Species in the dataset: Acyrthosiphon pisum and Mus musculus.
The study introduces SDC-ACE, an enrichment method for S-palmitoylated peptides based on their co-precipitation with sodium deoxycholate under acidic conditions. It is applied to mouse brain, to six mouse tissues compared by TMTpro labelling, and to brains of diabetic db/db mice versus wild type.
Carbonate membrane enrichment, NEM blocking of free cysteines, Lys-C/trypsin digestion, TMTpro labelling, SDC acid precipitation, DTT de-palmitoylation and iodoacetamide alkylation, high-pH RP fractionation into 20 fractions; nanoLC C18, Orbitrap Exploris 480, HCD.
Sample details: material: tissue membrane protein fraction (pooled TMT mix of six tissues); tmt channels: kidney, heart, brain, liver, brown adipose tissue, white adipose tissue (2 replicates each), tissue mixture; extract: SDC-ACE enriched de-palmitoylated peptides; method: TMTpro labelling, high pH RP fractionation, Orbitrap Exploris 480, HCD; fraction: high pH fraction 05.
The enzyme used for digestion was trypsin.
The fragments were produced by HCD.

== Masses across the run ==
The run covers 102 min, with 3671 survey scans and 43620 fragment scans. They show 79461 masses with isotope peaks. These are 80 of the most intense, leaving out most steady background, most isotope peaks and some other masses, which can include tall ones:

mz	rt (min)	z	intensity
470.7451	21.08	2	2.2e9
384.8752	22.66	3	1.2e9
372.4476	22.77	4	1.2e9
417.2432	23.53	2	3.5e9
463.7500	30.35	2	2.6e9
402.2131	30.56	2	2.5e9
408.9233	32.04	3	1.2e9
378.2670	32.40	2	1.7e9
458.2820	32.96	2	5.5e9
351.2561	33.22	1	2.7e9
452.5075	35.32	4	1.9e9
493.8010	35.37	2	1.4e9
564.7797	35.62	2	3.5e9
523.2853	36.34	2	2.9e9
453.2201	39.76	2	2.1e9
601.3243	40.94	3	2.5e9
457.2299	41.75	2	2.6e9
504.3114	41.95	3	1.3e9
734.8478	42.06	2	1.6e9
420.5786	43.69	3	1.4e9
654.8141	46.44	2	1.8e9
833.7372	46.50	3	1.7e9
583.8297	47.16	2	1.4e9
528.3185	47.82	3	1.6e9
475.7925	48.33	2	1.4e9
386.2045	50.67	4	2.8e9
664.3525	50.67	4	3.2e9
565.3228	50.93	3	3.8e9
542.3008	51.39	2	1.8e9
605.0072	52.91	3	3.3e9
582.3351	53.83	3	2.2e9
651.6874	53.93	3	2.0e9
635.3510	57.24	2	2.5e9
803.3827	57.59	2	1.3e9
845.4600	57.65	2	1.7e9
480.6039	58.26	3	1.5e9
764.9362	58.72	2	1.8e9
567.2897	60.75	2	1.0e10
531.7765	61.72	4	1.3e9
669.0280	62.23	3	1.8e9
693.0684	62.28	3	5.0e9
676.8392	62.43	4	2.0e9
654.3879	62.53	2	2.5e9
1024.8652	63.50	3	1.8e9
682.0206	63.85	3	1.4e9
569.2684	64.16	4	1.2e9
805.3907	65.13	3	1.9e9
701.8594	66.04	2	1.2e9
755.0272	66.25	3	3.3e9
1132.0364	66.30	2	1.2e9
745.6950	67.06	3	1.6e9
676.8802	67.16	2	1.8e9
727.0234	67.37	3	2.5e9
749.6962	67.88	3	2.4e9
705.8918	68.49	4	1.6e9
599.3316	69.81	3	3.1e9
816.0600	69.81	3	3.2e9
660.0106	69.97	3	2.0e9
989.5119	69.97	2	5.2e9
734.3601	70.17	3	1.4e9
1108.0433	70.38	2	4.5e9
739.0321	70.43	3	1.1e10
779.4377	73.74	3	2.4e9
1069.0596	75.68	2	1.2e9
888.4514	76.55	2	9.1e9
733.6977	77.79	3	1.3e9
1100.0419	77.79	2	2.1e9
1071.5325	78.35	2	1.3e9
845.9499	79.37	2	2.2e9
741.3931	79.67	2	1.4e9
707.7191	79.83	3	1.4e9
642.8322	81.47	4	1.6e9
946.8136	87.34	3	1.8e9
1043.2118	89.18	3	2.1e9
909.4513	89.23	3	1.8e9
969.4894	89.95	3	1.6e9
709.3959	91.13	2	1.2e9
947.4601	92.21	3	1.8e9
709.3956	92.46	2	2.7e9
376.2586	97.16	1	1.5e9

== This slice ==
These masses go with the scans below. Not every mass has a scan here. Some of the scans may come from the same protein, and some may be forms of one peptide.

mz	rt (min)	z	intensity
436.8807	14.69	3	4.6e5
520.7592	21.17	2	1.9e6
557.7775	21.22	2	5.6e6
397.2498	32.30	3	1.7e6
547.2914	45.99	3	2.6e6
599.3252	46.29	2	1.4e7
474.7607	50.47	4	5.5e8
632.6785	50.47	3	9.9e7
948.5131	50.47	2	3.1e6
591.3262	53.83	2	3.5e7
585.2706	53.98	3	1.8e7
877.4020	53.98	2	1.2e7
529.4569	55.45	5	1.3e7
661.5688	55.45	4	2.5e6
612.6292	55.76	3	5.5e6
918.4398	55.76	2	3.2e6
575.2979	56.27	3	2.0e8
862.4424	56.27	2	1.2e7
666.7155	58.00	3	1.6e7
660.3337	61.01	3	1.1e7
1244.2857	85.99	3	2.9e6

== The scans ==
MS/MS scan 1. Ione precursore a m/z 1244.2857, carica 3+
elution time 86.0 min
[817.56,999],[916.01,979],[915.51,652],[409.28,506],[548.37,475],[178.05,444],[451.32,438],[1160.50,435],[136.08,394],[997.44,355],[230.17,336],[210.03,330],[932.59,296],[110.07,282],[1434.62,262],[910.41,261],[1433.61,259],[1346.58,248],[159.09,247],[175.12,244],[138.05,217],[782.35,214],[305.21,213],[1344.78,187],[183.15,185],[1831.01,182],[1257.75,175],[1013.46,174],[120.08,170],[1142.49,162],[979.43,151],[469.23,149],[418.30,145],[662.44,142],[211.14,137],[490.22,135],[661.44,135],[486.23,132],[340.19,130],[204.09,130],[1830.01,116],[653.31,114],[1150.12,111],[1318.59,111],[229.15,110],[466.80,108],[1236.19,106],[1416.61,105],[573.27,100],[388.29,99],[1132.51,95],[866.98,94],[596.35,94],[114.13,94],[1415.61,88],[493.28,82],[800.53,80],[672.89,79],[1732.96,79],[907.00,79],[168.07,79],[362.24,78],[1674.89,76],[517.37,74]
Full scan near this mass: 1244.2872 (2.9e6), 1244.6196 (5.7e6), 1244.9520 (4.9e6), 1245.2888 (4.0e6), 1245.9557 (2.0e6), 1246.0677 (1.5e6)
Fragment matches: y1 +K[TMTpro] = 451.32 | y4 +PLR = 817.56 | y4 2+ = 409.28 | y5 +D = 932.59 | y5 2+ = 466.80 | y8 +PLD = 1257.75 | y9 +S = 1344.78 | y9 2+ = 672.89 | y12 +PYQ = 1732.96 | y12 2+ = 866.98 | y13 +P = 1830.01 | y13 2+ = 915.51 | b1 +[TMTpro]-G = 362.24 | b2 +M = 493.28 | b3 +C[Carbamidomethyl] = 653.31 | b4 +E = 782.35 | b5 +Q = 910.41 | b6 +S = 997.44 | b7 +Y = 1160.50 | b8 +W = 1346.58 | b9 +S = 1433.61 | y4-NH3 = 800.53 | y13-NH3 2+ = 907.00 | b6-H2O = 979.43 | b7-H2O = 1142.49 | b9-H2O = 1415.61 | a7 = 1132.51 | a8 = 1318.59 | internal PL-CO = 183.15 | internal PL = 211.14 | internal PLE = 340.19 | internal PLEE = 469.23 | internal PPYQ = 486.23 | internal PPYQS = 573.27 | imm(Y) = 136.08 | imm(W) = 159.09 | intact tag = 305.21 | y13 2+ iso1 = 916.01 | b9-H2O iso1 = 1416.61 | b9 iso1 = 1434.62 | y13 iso1 = 1831.01
Plausible peptides: {"[TMTpro]-GMC[Carbamidomethyl]EQSYWSPLEEPPYQSPLDDPLRK[TMTpro]": "confident, 99%"}

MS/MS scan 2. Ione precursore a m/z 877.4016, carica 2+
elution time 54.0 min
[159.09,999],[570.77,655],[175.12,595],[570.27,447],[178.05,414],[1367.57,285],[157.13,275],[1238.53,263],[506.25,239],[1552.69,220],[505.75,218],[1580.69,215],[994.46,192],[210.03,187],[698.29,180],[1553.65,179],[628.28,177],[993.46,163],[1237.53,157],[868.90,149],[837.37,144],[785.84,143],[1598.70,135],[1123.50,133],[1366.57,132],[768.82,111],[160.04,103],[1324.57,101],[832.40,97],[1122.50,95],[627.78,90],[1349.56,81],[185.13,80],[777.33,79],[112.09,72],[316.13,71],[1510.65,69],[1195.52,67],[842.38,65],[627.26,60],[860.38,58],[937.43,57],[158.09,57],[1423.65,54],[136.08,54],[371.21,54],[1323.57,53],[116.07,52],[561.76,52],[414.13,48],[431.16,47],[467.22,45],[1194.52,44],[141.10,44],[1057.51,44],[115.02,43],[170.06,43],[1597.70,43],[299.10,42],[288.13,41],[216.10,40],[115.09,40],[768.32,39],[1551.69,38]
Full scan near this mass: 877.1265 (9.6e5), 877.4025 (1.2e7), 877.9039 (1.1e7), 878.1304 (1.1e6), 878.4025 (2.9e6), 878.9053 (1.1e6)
Fragment matches: y1 +R = 175.12 | y3 +YE = 467.22 | y4 +C[Carbamidomethyl] = 627.26 | y5 +A = 698.29 | y8 2+ +GVR = 505.75 | y9 2+ +E = 570.27 | y10 2+ +D = 627.78 | b2 +AL = 185.13 | b3 +W = 371.21 | y1-NH3 = 158.09 | y6-NH3 = 837.37 | y8-NH3 = 993.46 | y9-NH3 = 1122.50 | y10-NH3 = 1237.53 | y11-NH3 = 1366.57 | a2 = 157.13 | internal WE-CO = 288.13 | internal WE = 316.13 | internal WED = 431.16 | imm(R-NH3) = 112.09 | imm(Y) = 136.08 | imm(W) = 159.09 | y8 2+ iso1 = 506.25 | y8-NH3 iso1 = 994.46 | y9-NH3 iso1 = 1123.50
Plausible peptides: {"ALWEDEGVRAC[Carbamidomethyl]YER": "confident, 99%"}

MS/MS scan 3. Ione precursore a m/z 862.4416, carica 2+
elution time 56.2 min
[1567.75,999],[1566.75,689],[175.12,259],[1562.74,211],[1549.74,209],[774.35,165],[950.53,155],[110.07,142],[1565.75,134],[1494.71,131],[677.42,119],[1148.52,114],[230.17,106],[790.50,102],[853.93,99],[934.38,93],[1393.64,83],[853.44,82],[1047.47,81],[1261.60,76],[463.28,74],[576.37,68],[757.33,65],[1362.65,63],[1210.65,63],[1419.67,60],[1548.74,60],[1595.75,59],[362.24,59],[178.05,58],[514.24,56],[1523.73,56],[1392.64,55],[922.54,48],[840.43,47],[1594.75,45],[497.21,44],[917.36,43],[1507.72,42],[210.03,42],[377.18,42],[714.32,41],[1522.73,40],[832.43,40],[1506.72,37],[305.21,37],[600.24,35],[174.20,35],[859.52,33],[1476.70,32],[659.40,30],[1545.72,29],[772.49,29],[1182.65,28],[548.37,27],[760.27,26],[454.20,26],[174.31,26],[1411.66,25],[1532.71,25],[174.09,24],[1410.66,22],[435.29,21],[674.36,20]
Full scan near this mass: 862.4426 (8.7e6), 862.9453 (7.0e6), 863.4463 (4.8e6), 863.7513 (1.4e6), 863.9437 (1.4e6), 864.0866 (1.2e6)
Fragment matches: y1 +R = 175.12 | y3 +SD = 377.18 | y4 +H = 514.24 | y6 +PY = 774.35 | y7 +C[Carbamidomethyl] = 934.38 | y8 +L = 1047.47 | y9 +T = 1148.52 | y10 +L = 1261.60 | y11 +T = 1362.65 | b1 +[TMTpro]-G = 362.24 | b2 +T = 463.28 | b3 +L = 576.37 | b4 +T = 677.42 | b5 +L = 790.50 | b6 +C[Carbamidomethyl] = 950.53 | b8 +PY = 1210.65 | b9 2+ +H = 674.36 | y4-NH3 = 497.21 | y6-NH3 = 757.33 | y7-NH3 = 917.36 | b4-H2O = 659.40 | b5-H2O = 772.49 | a2 = 435.29 | a3 = 548.37 | a6 = 922.54 | a8 = 1182.65 | precursor-H2O 2+ = 853.44 | precursor-NH3 2+ = 853.93 | internal PYHSD = 600.24 | imm(H) = 110.07 | intact tag = 305.21
Plausible peptides: {"[TMTpro]-GTLTLC[Carbamidomethyl]PYHSDR": "confident, 99%"}

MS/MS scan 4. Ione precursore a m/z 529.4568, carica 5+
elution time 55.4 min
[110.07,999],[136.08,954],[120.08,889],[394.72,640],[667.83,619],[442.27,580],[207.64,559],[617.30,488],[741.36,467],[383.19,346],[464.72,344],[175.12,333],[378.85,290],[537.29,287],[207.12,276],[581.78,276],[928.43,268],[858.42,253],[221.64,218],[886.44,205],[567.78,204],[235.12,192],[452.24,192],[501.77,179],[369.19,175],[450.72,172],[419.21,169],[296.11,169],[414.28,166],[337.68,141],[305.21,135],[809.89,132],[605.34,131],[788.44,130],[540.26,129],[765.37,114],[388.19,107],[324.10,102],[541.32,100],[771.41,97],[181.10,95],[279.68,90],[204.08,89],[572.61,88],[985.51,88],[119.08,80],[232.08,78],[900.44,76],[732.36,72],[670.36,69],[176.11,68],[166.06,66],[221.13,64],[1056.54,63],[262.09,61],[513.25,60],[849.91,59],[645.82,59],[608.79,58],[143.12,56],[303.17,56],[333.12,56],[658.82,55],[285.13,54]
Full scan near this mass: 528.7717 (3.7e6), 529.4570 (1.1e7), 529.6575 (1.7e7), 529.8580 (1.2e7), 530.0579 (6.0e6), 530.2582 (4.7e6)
Fragment matches: y1 +R = 175.12 | y4 2+ +NIR = 279.68 | y6 +TE = 788.44 | y6 2+ = 394.72 | y7 2+ +D = 452.24 | y8 2+ +V = 501.77 | y9 2+ +A = 537.29 | y10 2+ +C[Carbamidomethyl] = 617.30 | y11 2+ +T = 667.83 | y12 2+ +F = 741.36 | y13 2+ +H = 809.89 | y13 3+ = 540.26 | y14 2+ +P = 858.42 | y14 3+ = 572.61 | b1 +[TMTpro]-H = 442.27 | b1 2+ = 221.64 | b2 +Y = 605.34 | b2 2+ = 303.17 | b3 +C[Carbamidomethyl] = 765.37 | b3 2+ = 383.19 | b4 +Y = 928.43 | b4 2+ = 464.72 | b5 2+ +P = 513.25 | b6 2+ +H = 581.78 | b6 3+ = 388.19 | y4-NH3 = 541.32 | y5-NH3 = 670.36 | y6-NH3 = 771.41 | y7-NH3 = 886.44 | y8-NH3 = 985.51 | y9-NH3 = 1056.54 | y10-NH3 2+ = 608.79 | y11-H2O 2+ = 658.82 | y12-H2O 2+ = 732.36 | y14-NH3 2+ = 849.91 | a1 = 414.28 | a4 = 900.44 | internal C[Carbamidomethyl]A-CO = 204.08 | internal PH-CO = 207.12 | internal C[Carbamidomethyl]A = 232.08 | internal PH = 235.12 | internal TC[Carbamidomethyl] = 262.09 | internal HF = 285.13 | internal YC[Carbamidomethyl]-CO = 296.11 | internal YC[Carbamidomethyl] = 324.10 | internal TC[Carbamidomethyl]A = 333.12 | imm(H) = 110.07 | imm(F) = 120.08 | imm(Y) = 136.08 | intact tag = 305.21
Plausible peptides: {"[TMTpro]-HYC[Carbamidomethyl]YPHFTC[Carbamidomethyl]AVDTENIRR": "confident, 99%"}

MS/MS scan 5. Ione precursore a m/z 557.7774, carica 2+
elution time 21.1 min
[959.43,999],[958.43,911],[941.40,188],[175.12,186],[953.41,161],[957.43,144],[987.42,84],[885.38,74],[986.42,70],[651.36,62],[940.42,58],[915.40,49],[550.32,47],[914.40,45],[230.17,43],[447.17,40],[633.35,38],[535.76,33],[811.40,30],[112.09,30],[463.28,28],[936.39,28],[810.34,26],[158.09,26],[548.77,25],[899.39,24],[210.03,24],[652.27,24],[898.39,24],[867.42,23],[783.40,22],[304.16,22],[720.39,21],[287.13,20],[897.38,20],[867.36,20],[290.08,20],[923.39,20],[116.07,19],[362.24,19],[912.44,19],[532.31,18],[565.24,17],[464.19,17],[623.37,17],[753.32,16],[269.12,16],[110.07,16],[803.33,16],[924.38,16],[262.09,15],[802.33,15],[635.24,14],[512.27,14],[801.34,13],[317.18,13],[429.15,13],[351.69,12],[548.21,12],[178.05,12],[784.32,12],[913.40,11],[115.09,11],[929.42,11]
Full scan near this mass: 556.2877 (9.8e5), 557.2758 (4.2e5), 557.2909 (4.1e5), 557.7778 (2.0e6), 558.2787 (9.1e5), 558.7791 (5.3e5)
Fragment matches: y1 +R = 175.12 | y2 +E = 304.16 | y3 +C[Carbamidomethyl] = 464.19 | y4 +T = 565.24 | y5 +S = 652.27 | y6 +T = 753.32 | b1 +[TMTpro]-G = 362.24 | b2 +T = 463.28 | b3 +S = 550.32 | b4 +T = 651.36 | b5 +C[Carbamidomethyl] = 811.40 | y1-NH3 = 158.09 | y2-NH3 = 287.13 | y3-NH3 = 447.17 | y4-NH3 = 548.21 | y5-NH3 = 635.24 | b3-H2O = 532.31 | b4-H2O = 633.35 | a4 = 623.37 | a5 = 783.40 | precursor-H2O 2+ = 548.77 | imm(R-NH3) = 112.09
Plausible peptides: {"[TMTpro]-GTSTC[Carbamidomethyl]ER": "confident, 99%"}

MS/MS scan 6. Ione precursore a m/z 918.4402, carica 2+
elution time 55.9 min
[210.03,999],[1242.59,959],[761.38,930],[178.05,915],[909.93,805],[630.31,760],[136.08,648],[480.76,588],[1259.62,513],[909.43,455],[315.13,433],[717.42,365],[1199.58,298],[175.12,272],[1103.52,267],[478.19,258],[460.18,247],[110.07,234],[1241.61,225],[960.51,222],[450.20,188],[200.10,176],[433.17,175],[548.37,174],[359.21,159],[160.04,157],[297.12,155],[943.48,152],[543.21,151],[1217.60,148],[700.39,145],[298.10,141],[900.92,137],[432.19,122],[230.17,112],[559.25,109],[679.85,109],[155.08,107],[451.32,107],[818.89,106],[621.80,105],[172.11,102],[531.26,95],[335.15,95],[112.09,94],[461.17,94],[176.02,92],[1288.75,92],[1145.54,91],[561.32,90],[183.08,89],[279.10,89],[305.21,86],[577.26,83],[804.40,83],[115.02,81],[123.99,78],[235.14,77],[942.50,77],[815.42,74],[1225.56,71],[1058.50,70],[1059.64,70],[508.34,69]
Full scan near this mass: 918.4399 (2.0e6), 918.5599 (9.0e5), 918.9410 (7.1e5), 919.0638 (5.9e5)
Fragment matches: y1 +R = 175.12 | y2 +C[Carbamidomethyl] = 335.15 | y5 +LLR = 717.42 | y7 +QD = 960.51 | y7 2+ = 480.76 | y10 +PSD = 1259.62 | y10 2+ = 630.31 | y11 2+ +V = 679.85 | y12 2+ +Y = 761.38 | y13 2+ +D = 818.89 | b2 +QA = 200.10 | b3 +D = 315.13 | b4 +Y = 478.19 | b5 +V = 577.26 | y5-NH3 = 700.39 | y6-NH3 = 815.42 | y7-H2O = 942.50 | y7-NH3 = 943.48 | y8-NH3 = 1058.50 | y9-NH3 = 1145.54 | y10-H2O = 1241.61 | y10-NH3 = 1242.59 | y10-NH3 2+ = 621.80 | b2-NH3 = 183.08 | b3-H2O = 297.12 | b3-NH3 = 298.10 | b4-H2O = 460.18 | b4-NH3 = 461.17 | b5-H2O = 559.25 | a2 = 172.11 | a4 = 450.20 | precursor-H2O 2+ = 909.43 | precursor-NH3 2+ = 909.93 | internal DY = 279.10 | internal PSDQD = 543.21 | imm(R-NH3) = 112.09 | imm(Y) = 136.08
Plausible peptides: {"QADYVPSDQDLLRC[Carbamidomethyl]R": "confident, 99%"}

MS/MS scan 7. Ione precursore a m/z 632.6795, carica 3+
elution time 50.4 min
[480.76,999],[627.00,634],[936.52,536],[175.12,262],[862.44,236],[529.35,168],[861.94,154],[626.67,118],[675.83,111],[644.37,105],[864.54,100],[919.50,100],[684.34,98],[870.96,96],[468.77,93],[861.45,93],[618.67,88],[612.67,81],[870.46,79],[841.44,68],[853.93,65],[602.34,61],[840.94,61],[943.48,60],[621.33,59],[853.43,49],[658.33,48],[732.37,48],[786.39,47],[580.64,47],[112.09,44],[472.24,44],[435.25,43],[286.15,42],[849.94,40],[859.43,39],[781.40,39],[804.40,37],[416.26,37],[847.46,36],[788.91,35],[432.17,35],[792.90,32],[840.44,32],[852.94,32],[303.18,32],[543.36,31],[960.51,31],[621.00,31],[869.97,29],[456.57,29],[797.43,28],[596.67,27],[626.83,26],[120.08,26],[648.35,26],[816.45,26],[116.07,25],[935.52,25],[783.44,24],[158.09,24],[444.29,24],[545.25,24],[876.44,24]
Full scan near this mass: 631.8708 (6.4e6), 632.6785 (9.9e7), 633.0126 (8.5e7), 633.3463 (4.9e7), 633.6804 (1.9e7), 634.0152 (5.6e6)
Fragment matches: y1 +R = 175.12 | y2 +Q = 303.18 | y3 +I = 416.26 | y4 +I = 529.35 | y5 +D = 644.37 | y7 +C[Carbamidomethyl]R = 960.51 | y7 2+ = 480.76 | b5 = 936.52 | b5 2+ = 468.77 | b7 2+ +C[Carbamidomethyl]R = 626.83 | b8 2+ +D = 684.34 | b10 2+ +II = 797.43 | b11 2+ +Q = 861.45 | y1-NH3 = 158.09 | y2-NH3 = 286.15 | y6-NH3 = 783.44 | y7-NH3 = 943.48 | y7-NH3 2+ = 472.24 | b2-NH3 = 543.36 | b5-NH3 = 919.50 | b8-NH3 2+ = 675.83 | b9-NH3 2+ = 732.37 | b10-NH3 2+ = 788.91 | b11-NH3 2+ = 852.94 | precursor-H2O 3+ = 626.67 | precursor-NH3 3+ = 627.00 | internal DC[Carbamidomethyl]R = 432.17 | internal C[Carbamidomethyl]RDI = 545.25 | imm(R-NH3) = 112.09 | imm(F) = 120.08 | b11 2+ iso1 = 861.94 | b11 2+ iso2 = 862.44
Plausible peptides: {"[TMTpro]-RVFNDC[Carbamidomethyl]RDIIQR": "confident, 99%"}

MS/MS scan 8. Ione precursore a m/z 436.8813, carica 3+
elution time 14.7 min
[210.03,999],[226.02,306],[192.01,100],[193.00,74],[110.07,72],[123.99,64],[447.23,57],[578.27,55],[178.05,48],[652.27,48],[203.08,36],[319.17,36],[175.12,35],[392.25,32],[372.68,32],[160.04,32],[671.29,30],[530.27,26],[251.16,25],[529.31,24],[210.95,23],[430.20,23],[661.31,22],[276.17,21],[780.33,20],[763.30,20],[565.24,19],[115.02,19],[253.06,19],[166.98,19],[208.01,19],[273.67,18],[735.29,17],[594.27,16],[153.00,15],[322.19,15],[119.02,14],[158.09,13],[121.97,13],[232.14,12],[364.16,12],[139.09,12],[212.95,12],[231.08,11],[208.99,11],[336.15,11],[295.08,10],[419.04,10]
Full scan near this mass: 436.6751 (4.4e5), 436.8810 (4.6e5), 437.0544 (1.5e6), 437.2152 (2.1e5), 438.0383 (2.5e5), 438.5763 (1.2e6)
Fragment matches: y1 +R = 175.12 | y2 +T = 276.17 | y4 +C[Carbamidomethyl]E = 565.24 | y5 +S = 652.27 | y6 +Q = 780.33 | b1 +[TMTpro]-S = 392.25 | b2 +H = 529.31 | y1-NH3 = 158.09 | y6-NH3 = 763.30 | imm(H) = 110.07
Plausible peptides: {"[TMTpro]-SHQSC[Carbamidomethyl]ETR": "fairly confident, 90%"}

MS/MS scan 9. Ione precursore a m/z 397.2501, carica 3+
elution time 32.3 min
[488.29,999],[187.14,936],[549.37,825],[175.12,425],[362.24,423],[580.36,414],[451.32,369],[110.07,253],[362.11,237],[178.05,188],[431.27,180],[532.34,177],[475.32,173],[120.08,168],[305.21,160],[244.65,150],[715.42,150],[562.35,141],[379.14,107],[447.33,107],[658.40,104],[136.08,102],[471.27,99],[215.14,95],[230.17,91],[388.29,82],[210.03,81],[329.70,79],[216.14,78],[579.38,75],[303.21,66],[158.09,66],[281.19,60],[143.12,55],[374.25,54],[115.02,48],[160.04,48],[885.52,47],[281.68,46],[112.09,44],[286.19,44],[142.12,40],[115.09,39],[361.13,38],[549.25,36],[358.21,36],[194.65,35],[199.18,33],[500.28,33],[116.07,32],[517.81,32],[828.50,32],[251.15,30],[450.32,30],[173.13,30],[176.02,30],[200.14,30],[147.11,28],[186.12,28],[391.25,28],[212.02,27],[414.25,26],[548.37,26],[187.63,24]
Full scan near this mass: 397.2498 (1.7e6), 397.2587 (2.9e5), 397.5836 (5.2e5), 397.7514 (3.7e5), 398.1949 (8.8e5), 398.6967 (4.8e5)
Fragment matches: y1 +R = 175.12 | y5 = 658.40 | y5 2+ = 329.70 | y6 +G = 715.42 | y6 2+ = 358.21 | y7 +L = 828.50 | b1 +[TMTpro]-G = 362.24 | b2 +L = 475.32 | b3 +G = 532.34 | y1-NH3 = 158.09 | a2 = 447.33 | precursor-H2O 3+ = 391.25 | imm(R-NH3) = 112.09 | intact tag = 305.21
Plausible peptides: {"[TMTpro]-GLGRLDVR": "doubtful, 30%"}

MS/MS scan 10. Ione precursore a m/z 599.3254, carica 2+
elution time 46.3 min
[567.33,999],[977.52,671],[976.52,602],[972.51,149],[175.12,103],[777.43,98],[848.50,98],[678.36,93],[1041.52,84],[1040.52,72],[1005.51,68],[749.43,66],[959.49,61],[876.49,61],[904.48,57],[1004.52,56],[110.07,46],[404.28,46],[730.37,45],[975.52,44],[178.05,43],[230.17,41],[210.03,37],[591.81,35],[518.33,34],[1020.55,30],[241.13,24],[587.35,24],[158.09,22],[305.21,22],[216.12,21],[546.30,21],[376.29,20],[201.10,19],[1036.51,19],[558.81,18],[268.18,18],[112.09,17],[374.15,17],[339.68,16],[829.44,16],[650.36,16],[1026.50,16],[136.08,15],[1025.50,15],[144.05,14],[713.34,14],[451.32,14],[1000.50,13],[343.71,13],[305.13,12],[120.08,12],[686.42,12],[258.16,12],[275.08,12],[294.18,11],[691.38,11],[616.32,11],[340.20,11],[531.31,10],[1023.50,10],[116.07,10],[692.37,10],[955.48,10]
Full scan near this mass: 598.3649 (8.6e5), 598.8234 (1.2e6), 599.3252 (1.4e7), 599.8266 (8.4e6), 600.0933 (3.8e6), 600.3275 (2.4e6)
Fragment matches: y1 +R = 175.12 | b1 +[TMTpro]-V = 404.28 | b2 +N = 518.33 | b3 +C[Carbamidomethyl] = 678.36 | b4 +V = 777.43 | b5 +V = 876.49 | y1-NH3 = 158.09 | y2-CH4SO = 258.16 | y2-NH3 = 305.13 | y5-CH4SO = 616.32 | y6-CH4SO = 730.37 | b6-H2O = 1005.51 | a1 = 376.29 | a3 = 650.36 | a4 = 749.43 | a5 = 848.50 | precursor-CH4SO 2+ = 567.33 | imm(R-NH3) = 112.09 | intact tag = 305.21
Plausible peptides: {"[TMTpro]-VNC[Carbamidomethyl]VVM[Oxidation]R": "fairly confident, 90%"}

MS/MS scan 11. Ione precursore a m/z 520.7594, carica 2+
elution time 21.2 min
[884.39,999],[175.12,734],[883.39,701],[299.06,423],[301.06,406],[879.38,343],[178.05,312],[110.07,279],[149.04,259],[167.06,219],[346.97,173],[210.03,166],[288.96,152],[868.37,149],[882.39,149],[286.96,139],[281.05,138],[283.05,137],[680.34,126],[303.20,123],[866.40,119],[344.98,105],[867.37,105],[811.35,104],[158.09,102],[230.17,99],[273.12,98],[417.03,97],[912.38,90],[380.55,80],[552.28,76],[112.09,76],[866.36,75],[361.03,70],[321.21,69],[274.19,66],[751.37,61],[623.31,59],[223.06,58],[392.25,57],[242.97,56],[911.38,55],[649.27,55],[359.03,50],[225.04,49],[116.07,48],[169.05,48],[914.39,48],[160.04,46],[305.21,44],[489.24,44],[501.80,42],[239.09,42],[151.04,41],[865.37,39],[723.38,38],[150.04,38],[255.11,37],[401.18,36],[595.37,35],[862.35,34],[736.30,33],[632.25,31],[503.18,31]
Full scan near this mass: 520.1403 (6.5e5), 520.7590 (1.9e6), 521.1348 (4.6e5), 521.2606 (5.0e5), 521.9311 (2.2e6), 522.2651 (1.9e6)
Fragment matches: y1 +R = 175.12 | y5 = 489.24 | y6 +C[Carbamidomethyl] = 649.27 | b1 +[TMTpro]-S = 392.25 | b2 +C[Carbamidomethyl] = 552.28 | b3 +A = 623.31 | b4 +G = 680.34 | b5 +A = 751.37 | b6 +D = 866.40 | y1-NH3 = 158.09 | y2-NH3 = 273.12 | y4-NH3 = 401.18 | y6-NH3 = 632.25 | a5 = 723.38 | imm(R-NH3) = 112.09 | intact tag = 305.21
Plausible peptides: {"[TMTpro]-SC[Carbamidomethyl]AGADR": "confident, 99%"}

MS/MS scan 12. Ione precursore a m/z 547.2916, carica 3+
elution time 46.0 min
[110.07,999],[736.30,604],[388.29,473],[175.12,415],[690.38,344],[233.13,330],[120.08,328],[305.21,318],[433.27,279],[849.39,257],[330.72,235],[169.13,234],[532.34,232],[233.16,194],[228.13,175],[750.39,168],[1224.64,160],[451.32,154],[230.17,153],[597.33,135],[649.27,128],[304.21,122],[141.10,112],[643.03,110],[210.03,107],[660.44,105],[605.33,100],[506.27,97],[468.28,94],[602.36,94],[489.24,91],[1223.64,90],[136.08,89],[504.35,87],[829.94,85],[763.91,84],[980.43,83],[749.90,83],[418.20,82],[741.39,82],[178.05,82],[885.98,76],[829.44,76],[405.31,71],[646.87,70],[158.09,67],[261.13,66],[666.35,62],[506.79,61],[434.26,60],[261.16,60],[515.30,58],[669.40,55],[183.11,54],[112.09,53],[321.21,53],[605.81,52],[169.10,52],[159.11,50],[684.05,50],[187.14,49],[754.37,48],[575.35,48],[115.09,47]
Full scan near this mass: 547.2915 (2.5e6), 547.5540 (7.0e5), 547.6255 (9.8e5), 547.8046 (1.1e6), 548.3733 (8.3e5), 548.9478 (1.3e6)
Against scan 11, the neutral mass is about 599.35 Da heavier. The peaks in common include that scan's y1, y5 and y6.
Fragment matches: y1 +R = 175.12 | y4 +GAD = 418.20 | y5 +A = 489.24 | y6 +C[Carbamidomethyl] = 649.27 | y7 +S = 736.30 | y8 +L = 849.39 | y9 +M = 980.43 | b2 +IN = 228.13 | b3 +K[TMTpro] = 660.44 | b3 2+ = 330.72 | y1-NH3 = 158.09 | imm(R-NH3) = 112.09 | intact tag = 305.21
Plausible peptides: {"INK[TMTpro]MLSC[Carbamidomethyl]AGADR": "confident, 99%"}

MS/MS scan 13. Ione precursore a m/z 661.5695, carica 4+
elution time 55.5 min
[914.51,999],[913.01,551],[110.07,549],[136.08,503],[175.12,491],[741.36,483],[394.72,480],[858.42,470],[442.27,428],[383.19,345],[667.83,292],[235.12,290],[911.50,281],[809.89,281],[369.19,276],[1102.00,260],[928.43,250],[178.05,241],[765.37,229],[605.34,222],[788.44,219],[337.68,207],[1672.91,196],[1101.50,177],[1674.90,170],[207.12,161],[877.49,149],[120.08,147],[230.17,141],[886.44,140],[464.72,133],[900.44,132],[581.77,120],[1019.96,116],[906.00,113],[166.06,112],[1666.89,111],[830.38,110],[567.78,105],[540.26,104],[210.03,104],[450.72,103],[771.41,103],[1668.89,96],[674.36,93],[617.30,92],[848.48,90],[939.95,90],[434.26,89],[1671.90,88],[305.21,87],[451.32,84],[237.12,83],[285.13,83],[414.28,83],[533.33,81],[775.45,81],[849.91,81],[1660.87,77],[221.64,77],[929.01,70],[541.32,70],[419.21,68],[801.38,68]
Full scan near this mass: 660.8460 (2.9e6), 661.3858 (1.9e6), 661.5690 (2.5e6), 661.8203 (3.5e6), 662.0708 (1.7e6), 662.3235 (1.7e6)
Same neutral mass as scan 4, in a different charge state and at about the same time. Shared peaks include that scan's y6, y6 2+, y10 2+, y11 2+, y12 2+, y13 2+, y13 3+ and y14 2+.
Fragment matches: y1 +R = 175.12 | y6 = 788.44 | y6 2+ = 394.72 | y10 2+ = 617.30 | y11 2+ +T = 667.83 | y12 2+ +F = 741.36 | y13 2+ +H = 809.89 | y13 3+ = 540.26 | y14 2+ +P = 858.42 | y15 2+ +Y = 939.95 | y16 2+ +C[Carbamidomethyl] = 1019.96 | y17 2+ +Y = 1101.50 | b1 +[TMTpro]-H = 442.27 | b1 2+ = 221.64 | b2 +Y = 605.34 | b3 +C[Carbamidomethyl] = 765.37 | b3 2+ = 383.19 | b4 +Y = 928.43 | b4 2+ = 464.72 | b6 2+ +PH = 581.77 | y4-NH3 = 541.32 | y6-NH3 = 771.41 | y7-NH3 = 886.44 | y13-NH3 2+ = 801.38 | y14-NH3 2+ = 849.91 | a1 = 414.28 | a4 = 900.44 | internal PH-CO = 207.12 | internal PH = 235.12 | internal HF = 285.13 | imm(H) = 110.07 | imm(F) = 120.08 | imm(Y) = 136.08 | intact tag = 305.21 | y17 2+ iso1 = 1102.00
Plausible peptides: {"[TMTpro]-HYC[Carbamidomethyl]YPHFTC[Carbamidomethyl]AVDTENIRR": "confident, 99%"}

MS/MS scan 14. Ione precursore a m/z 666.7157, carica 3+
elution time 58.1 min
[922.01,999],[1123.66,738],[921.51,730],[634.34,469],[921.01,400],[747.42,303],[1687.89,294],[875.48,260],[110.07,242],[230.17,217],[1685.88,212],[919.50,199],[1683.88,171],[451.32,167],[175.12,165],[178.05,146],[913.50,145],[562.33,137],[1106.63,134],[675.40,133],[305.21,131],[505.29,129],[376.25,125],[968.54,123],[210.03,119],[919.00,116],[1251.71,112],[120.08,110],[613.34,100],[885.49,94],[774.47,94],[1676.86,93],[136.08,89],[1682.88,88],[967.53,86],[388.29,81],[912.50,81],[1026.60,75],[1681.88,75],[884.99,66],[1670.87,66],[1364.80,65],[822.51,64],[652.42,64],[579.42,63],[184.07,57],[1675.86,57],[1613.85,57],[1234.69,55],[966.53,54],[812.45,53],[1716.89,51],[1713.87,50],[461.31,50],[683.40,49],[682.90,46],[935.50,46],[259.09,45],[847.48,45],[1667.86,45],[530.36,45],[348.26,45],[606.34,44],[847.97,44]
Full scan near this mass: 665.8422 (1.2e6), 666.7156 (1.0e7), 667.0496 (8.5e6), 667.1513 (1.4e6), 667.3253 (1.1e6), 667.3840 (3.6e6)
Fragment matches: y1 +R = 175.12 | y5 = 822.51 | y7 +GF = 1026.60 | y8 +P = 1123.66 | y8 2+ = 562.33 | y9 +Q = 1251.71 | y10 +L = 1364.80 | y10 2+ = 682.90 | b1 +[TMTpro]-A = 376.25 | b2 +E = 505.29 | b3 +E = 634.34 | b4 +L = 747.42 | b5 +Q = 875.48 | y8-NH3 = 1106.63 | y9-NH3 = 1234.69 | a1 = 348.26 | a3 = 606.34 | a5 = 847.48 | imm(F) = 120.08 | intact tag = 305.21 | y10 2+ iso1 = 683.40
Plausible peptides: {"[TMTpro]-AEELQPGFSK[TMTpro]AGR": "confident, 99%"}

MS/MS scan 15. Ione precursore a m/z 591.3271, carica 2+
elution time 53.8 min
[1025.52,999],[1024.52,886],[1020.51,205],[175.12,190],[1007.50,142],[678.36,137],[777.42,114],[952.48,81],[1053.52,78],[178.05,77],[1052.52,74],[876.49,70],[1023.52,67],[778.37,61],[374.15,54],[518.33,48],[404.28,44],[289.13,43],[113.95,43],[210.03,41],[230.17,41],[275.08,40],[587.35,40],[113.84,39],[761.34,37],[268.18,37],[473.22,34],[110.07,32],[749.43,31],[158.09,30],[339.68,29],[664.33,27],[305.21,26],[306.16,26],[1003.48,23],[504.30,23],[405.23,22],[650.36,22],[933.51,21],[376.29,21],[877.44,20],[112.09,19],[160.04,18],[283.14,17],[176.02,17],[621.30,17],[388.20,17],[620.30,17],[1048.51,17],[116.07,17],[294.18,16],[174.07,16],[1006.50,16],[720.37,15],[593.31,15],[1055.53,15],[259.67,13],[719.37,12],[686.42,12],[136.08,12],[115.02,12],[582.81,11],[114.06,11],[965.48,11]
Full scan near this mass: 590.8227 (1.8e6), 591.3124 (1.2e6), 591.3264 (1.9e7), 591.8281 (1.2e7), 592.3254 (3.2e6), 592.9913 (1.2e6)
Relative to scan 10, the neutral mass is about 16.00 Da lighter. The peaks in common include that scan's b1, b2, b3, b4, b5 and y1.
Fragment matches: y1 +R = 175.12 | y2 +M = 306.16 | y3 +V = 405.23 | y4 +V = 504.30 | y5 +C[Carbamidomethyl] = 664.33 | y6 +N = 778.37 | b1 +[TMTpro]-V = 404.28 | b2 +N = 518.33 | b3 +C[Carbamidomethyl] = 678.36 | b4 +V = 777.42 | b5 +V = 876.49 | y1-NH3 = 158.09 | y2-NH3 = 289.13 | y3-NH3 = 388.20 | y6-NH3 = 761.34 | a1 = 376.29 | a3 = 650.36 | a4 = 749.43 | precursor-NH3 2+ = 582.81 | internal NC[Carbamidomethyl]V = 374.15 | internal NC[Carbamidomethyl]VV = 473.22 | imm(R-NH3) = 112.09 | intact tag = 305.21
Plausible peptides: {"[TMTpro]-VNC[Carbamidomethyl]VVMR": "confident, 99%"}

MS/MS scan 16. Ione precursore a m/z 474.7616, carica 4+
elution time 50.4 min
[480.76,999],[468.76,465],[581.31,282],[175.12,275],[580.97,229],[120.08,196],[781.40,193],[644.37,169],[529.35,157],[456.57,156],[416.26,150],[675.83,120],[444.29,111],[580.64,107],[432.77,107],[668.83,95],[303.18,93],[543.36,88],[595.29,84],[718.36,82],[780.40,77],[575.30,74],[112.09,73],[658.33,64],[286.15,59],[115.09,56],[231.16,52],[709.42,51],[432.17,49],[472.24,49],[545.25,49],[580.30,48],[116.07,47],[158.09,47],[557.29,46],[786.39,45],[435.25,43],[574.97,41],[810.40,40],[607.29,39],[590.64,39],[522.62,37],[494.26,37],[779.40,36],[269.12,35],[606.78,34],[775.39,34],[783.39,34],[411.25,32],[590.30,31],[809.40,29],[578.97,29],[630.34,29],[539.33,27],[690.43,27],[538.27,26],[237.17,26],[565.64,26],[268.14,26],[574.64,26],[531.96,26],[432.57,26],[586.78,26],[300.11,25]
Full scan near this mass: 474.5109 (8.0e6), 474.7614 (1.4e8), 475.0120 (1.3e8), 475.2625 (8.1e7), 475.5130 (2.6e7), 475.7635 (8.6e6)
The same neutral mass as scan 7, in a different charge state and at about the same time. The peaks in common include scan 7's b5 2+, y1, y2, y3, y4, y5 and y7 2+.
Fragment matches: y1 +R = 175.12 | y2 +Q = 303.18 | y3 +I = 416.26 | y4 +I = 529.35 | y5 +D = 644.37 | y7 2+ +C[Carbamidomethyl]R = 480.76 | y8 2+ +D = 538.27 | y9 2+ +N = 595.29 | y10 2+ +F = 668.83 | y11 2+ +V = 718.36 | b1 2+ +[TMTpro]-R = 231.16 | b4 2+ +VFN = 411.25 | b5 2+ +D = 468.76 | b8 3+ +C[Carbamidomethyl]RD = 456.57 | b9 3+ +I = 494.26 | b10 3+ +I = 531.96 | b11 3+ +Q = 574.64 | y1-NH3 = 158.09 | y2-NH3 = 286.15 | y7-NH3 2+ = 472.24 | y9-NH3 2+ = 586.78 | b2-NH3 = 543.36 | b3-NH3 = 690.43 | b8-NH3 2+ = 675.83 | internal DC[Carbamidomethyl]R = 432.17 | internal C[Carbamidomethyl]RDI = 545.25 | imm(R-NH3) = 112.09 | imm(F) = 120.08 | b11 3+ iso1 = 574.97
Plausible peptides: {"[TMTpro]-RVFNDC[Carbamidomethyl]RDIIQR": "confident, 99%"}

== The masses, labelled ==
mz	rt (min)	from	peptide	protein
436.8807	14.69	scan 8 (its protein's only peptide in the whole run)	[TMTpro]-SHQSC[Carbamidomethyl]ETR	Acd (rests on one peptide)
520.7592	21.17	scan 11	[TMTpro]-SC[Carbamidomethyl]AGADR	Rpl10l (or a close relative)
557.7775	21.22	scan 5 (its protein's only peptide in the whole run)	[TMTpro]-GTSTC[Carbamidomethyl]ER	Plxnc1 (rests on one peptide)
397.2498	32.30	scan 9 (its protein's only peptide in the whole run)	[TMTpro]-GLGRLDVR (only a guess)	Estradiol 17-beta-dehydrogenase 12 (A0A8R1W369), if the peptide is right (rests on one peptide)
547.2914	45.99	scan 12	INK[TMTpro]MLSC[Carbamidomethyl]AGADR	Rpl10l (or a close relative)
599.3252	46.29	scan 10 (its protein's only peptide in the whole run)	[TMTpro]-VNC[Carbamidomethyl]VVM[Oxidation]R	Mocs1 (rests on one peptide)
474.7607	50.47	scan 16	[TMTpro]-RVFNDC[Carbamidomethyl]RDIIQR	Gnas (or a close relative)
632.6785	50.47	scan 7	[TMTpro]-RVFNDC[Carbamidomethyl]RDIIQR	Gnas (or a close relative)
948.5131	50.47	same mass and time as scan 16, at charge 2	[TMTpro]-RVFNDC[Carbamidomethyl]RDIIQR	Gnas (or a close relative)
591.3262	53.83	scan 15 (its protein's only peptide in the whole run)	[TMTpro]-VNC[Carbamidomethyl]VVMR	Mocs1 (rests on one peptide)
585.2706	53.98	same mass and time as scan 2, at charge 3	ALWEDEGVRAC[Carbamidomethyl]YER	Gnas
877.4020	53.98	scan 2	ALWEDEGVRAC[Carbamidomethyl]YER	Gnas
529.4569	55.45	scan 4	[TMTpro]-HYC[Carbamidomethyl]YPHFTC[Carbamidomethyl]AVDTENIRR	Gnas (or a close relative)
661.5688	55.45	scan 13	[TMTpro]-HYC[Carbamidomethyl]YPHFTC[Carbamidomethyl]AVDTENIRR	Gnas (or a close relative)
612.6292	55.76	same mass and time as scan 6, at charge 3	QADYVPSDQDLLRC[Carbamidomethyl]R	Gnas
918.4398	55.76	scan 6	QADYVPSDQDLLRC[Carbamidomethyl]R	Gnas
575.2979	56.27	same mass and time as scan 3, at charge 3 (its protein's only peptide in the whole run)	[TMTpro]-GTLTLC[Carbamidomethyl]PYHSDR	Psmd2 (rests on one peptide)
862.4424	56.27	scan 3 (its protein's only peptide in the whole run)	[TMTpro]-GTLTLC[Carbamidomethyl]PYHSDR	Psmd2 (rests on one peptide)
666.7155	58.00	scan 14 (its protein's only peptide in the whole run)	[TMTpro]-AEELQPGFSK[TMTpro]AGR	Rmdn3 (rests on one peptide)
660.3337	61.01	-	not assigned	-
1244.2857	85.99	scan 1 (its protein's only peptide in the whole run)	[TMTpro]-GMC[Carbamidomethyl]EQSYWSPLEEPPYQSPLDDPLRK[TMTpro]	Ttc7b (rests on one peptide)

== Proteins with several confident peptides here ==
- Scans 2, 4, 6, 7, 13 and 16: 4 peptides of Guanine nucleotide-binding protein G(s) subunit alpha isoforms XLas (Gnas, Q6R0H7). These scans cover residues 891-904, 926-940 and 1096-1124 of its 1133 residues. 2 of the peptides could also come from a close relative.
- Scans 11 and 12: 2 peptides of Large ribosomal subunit protein uL16-like (Rpl10l, P86048). These scans cover residues 99-110 of its 214 residues. Each could also come from a close relative.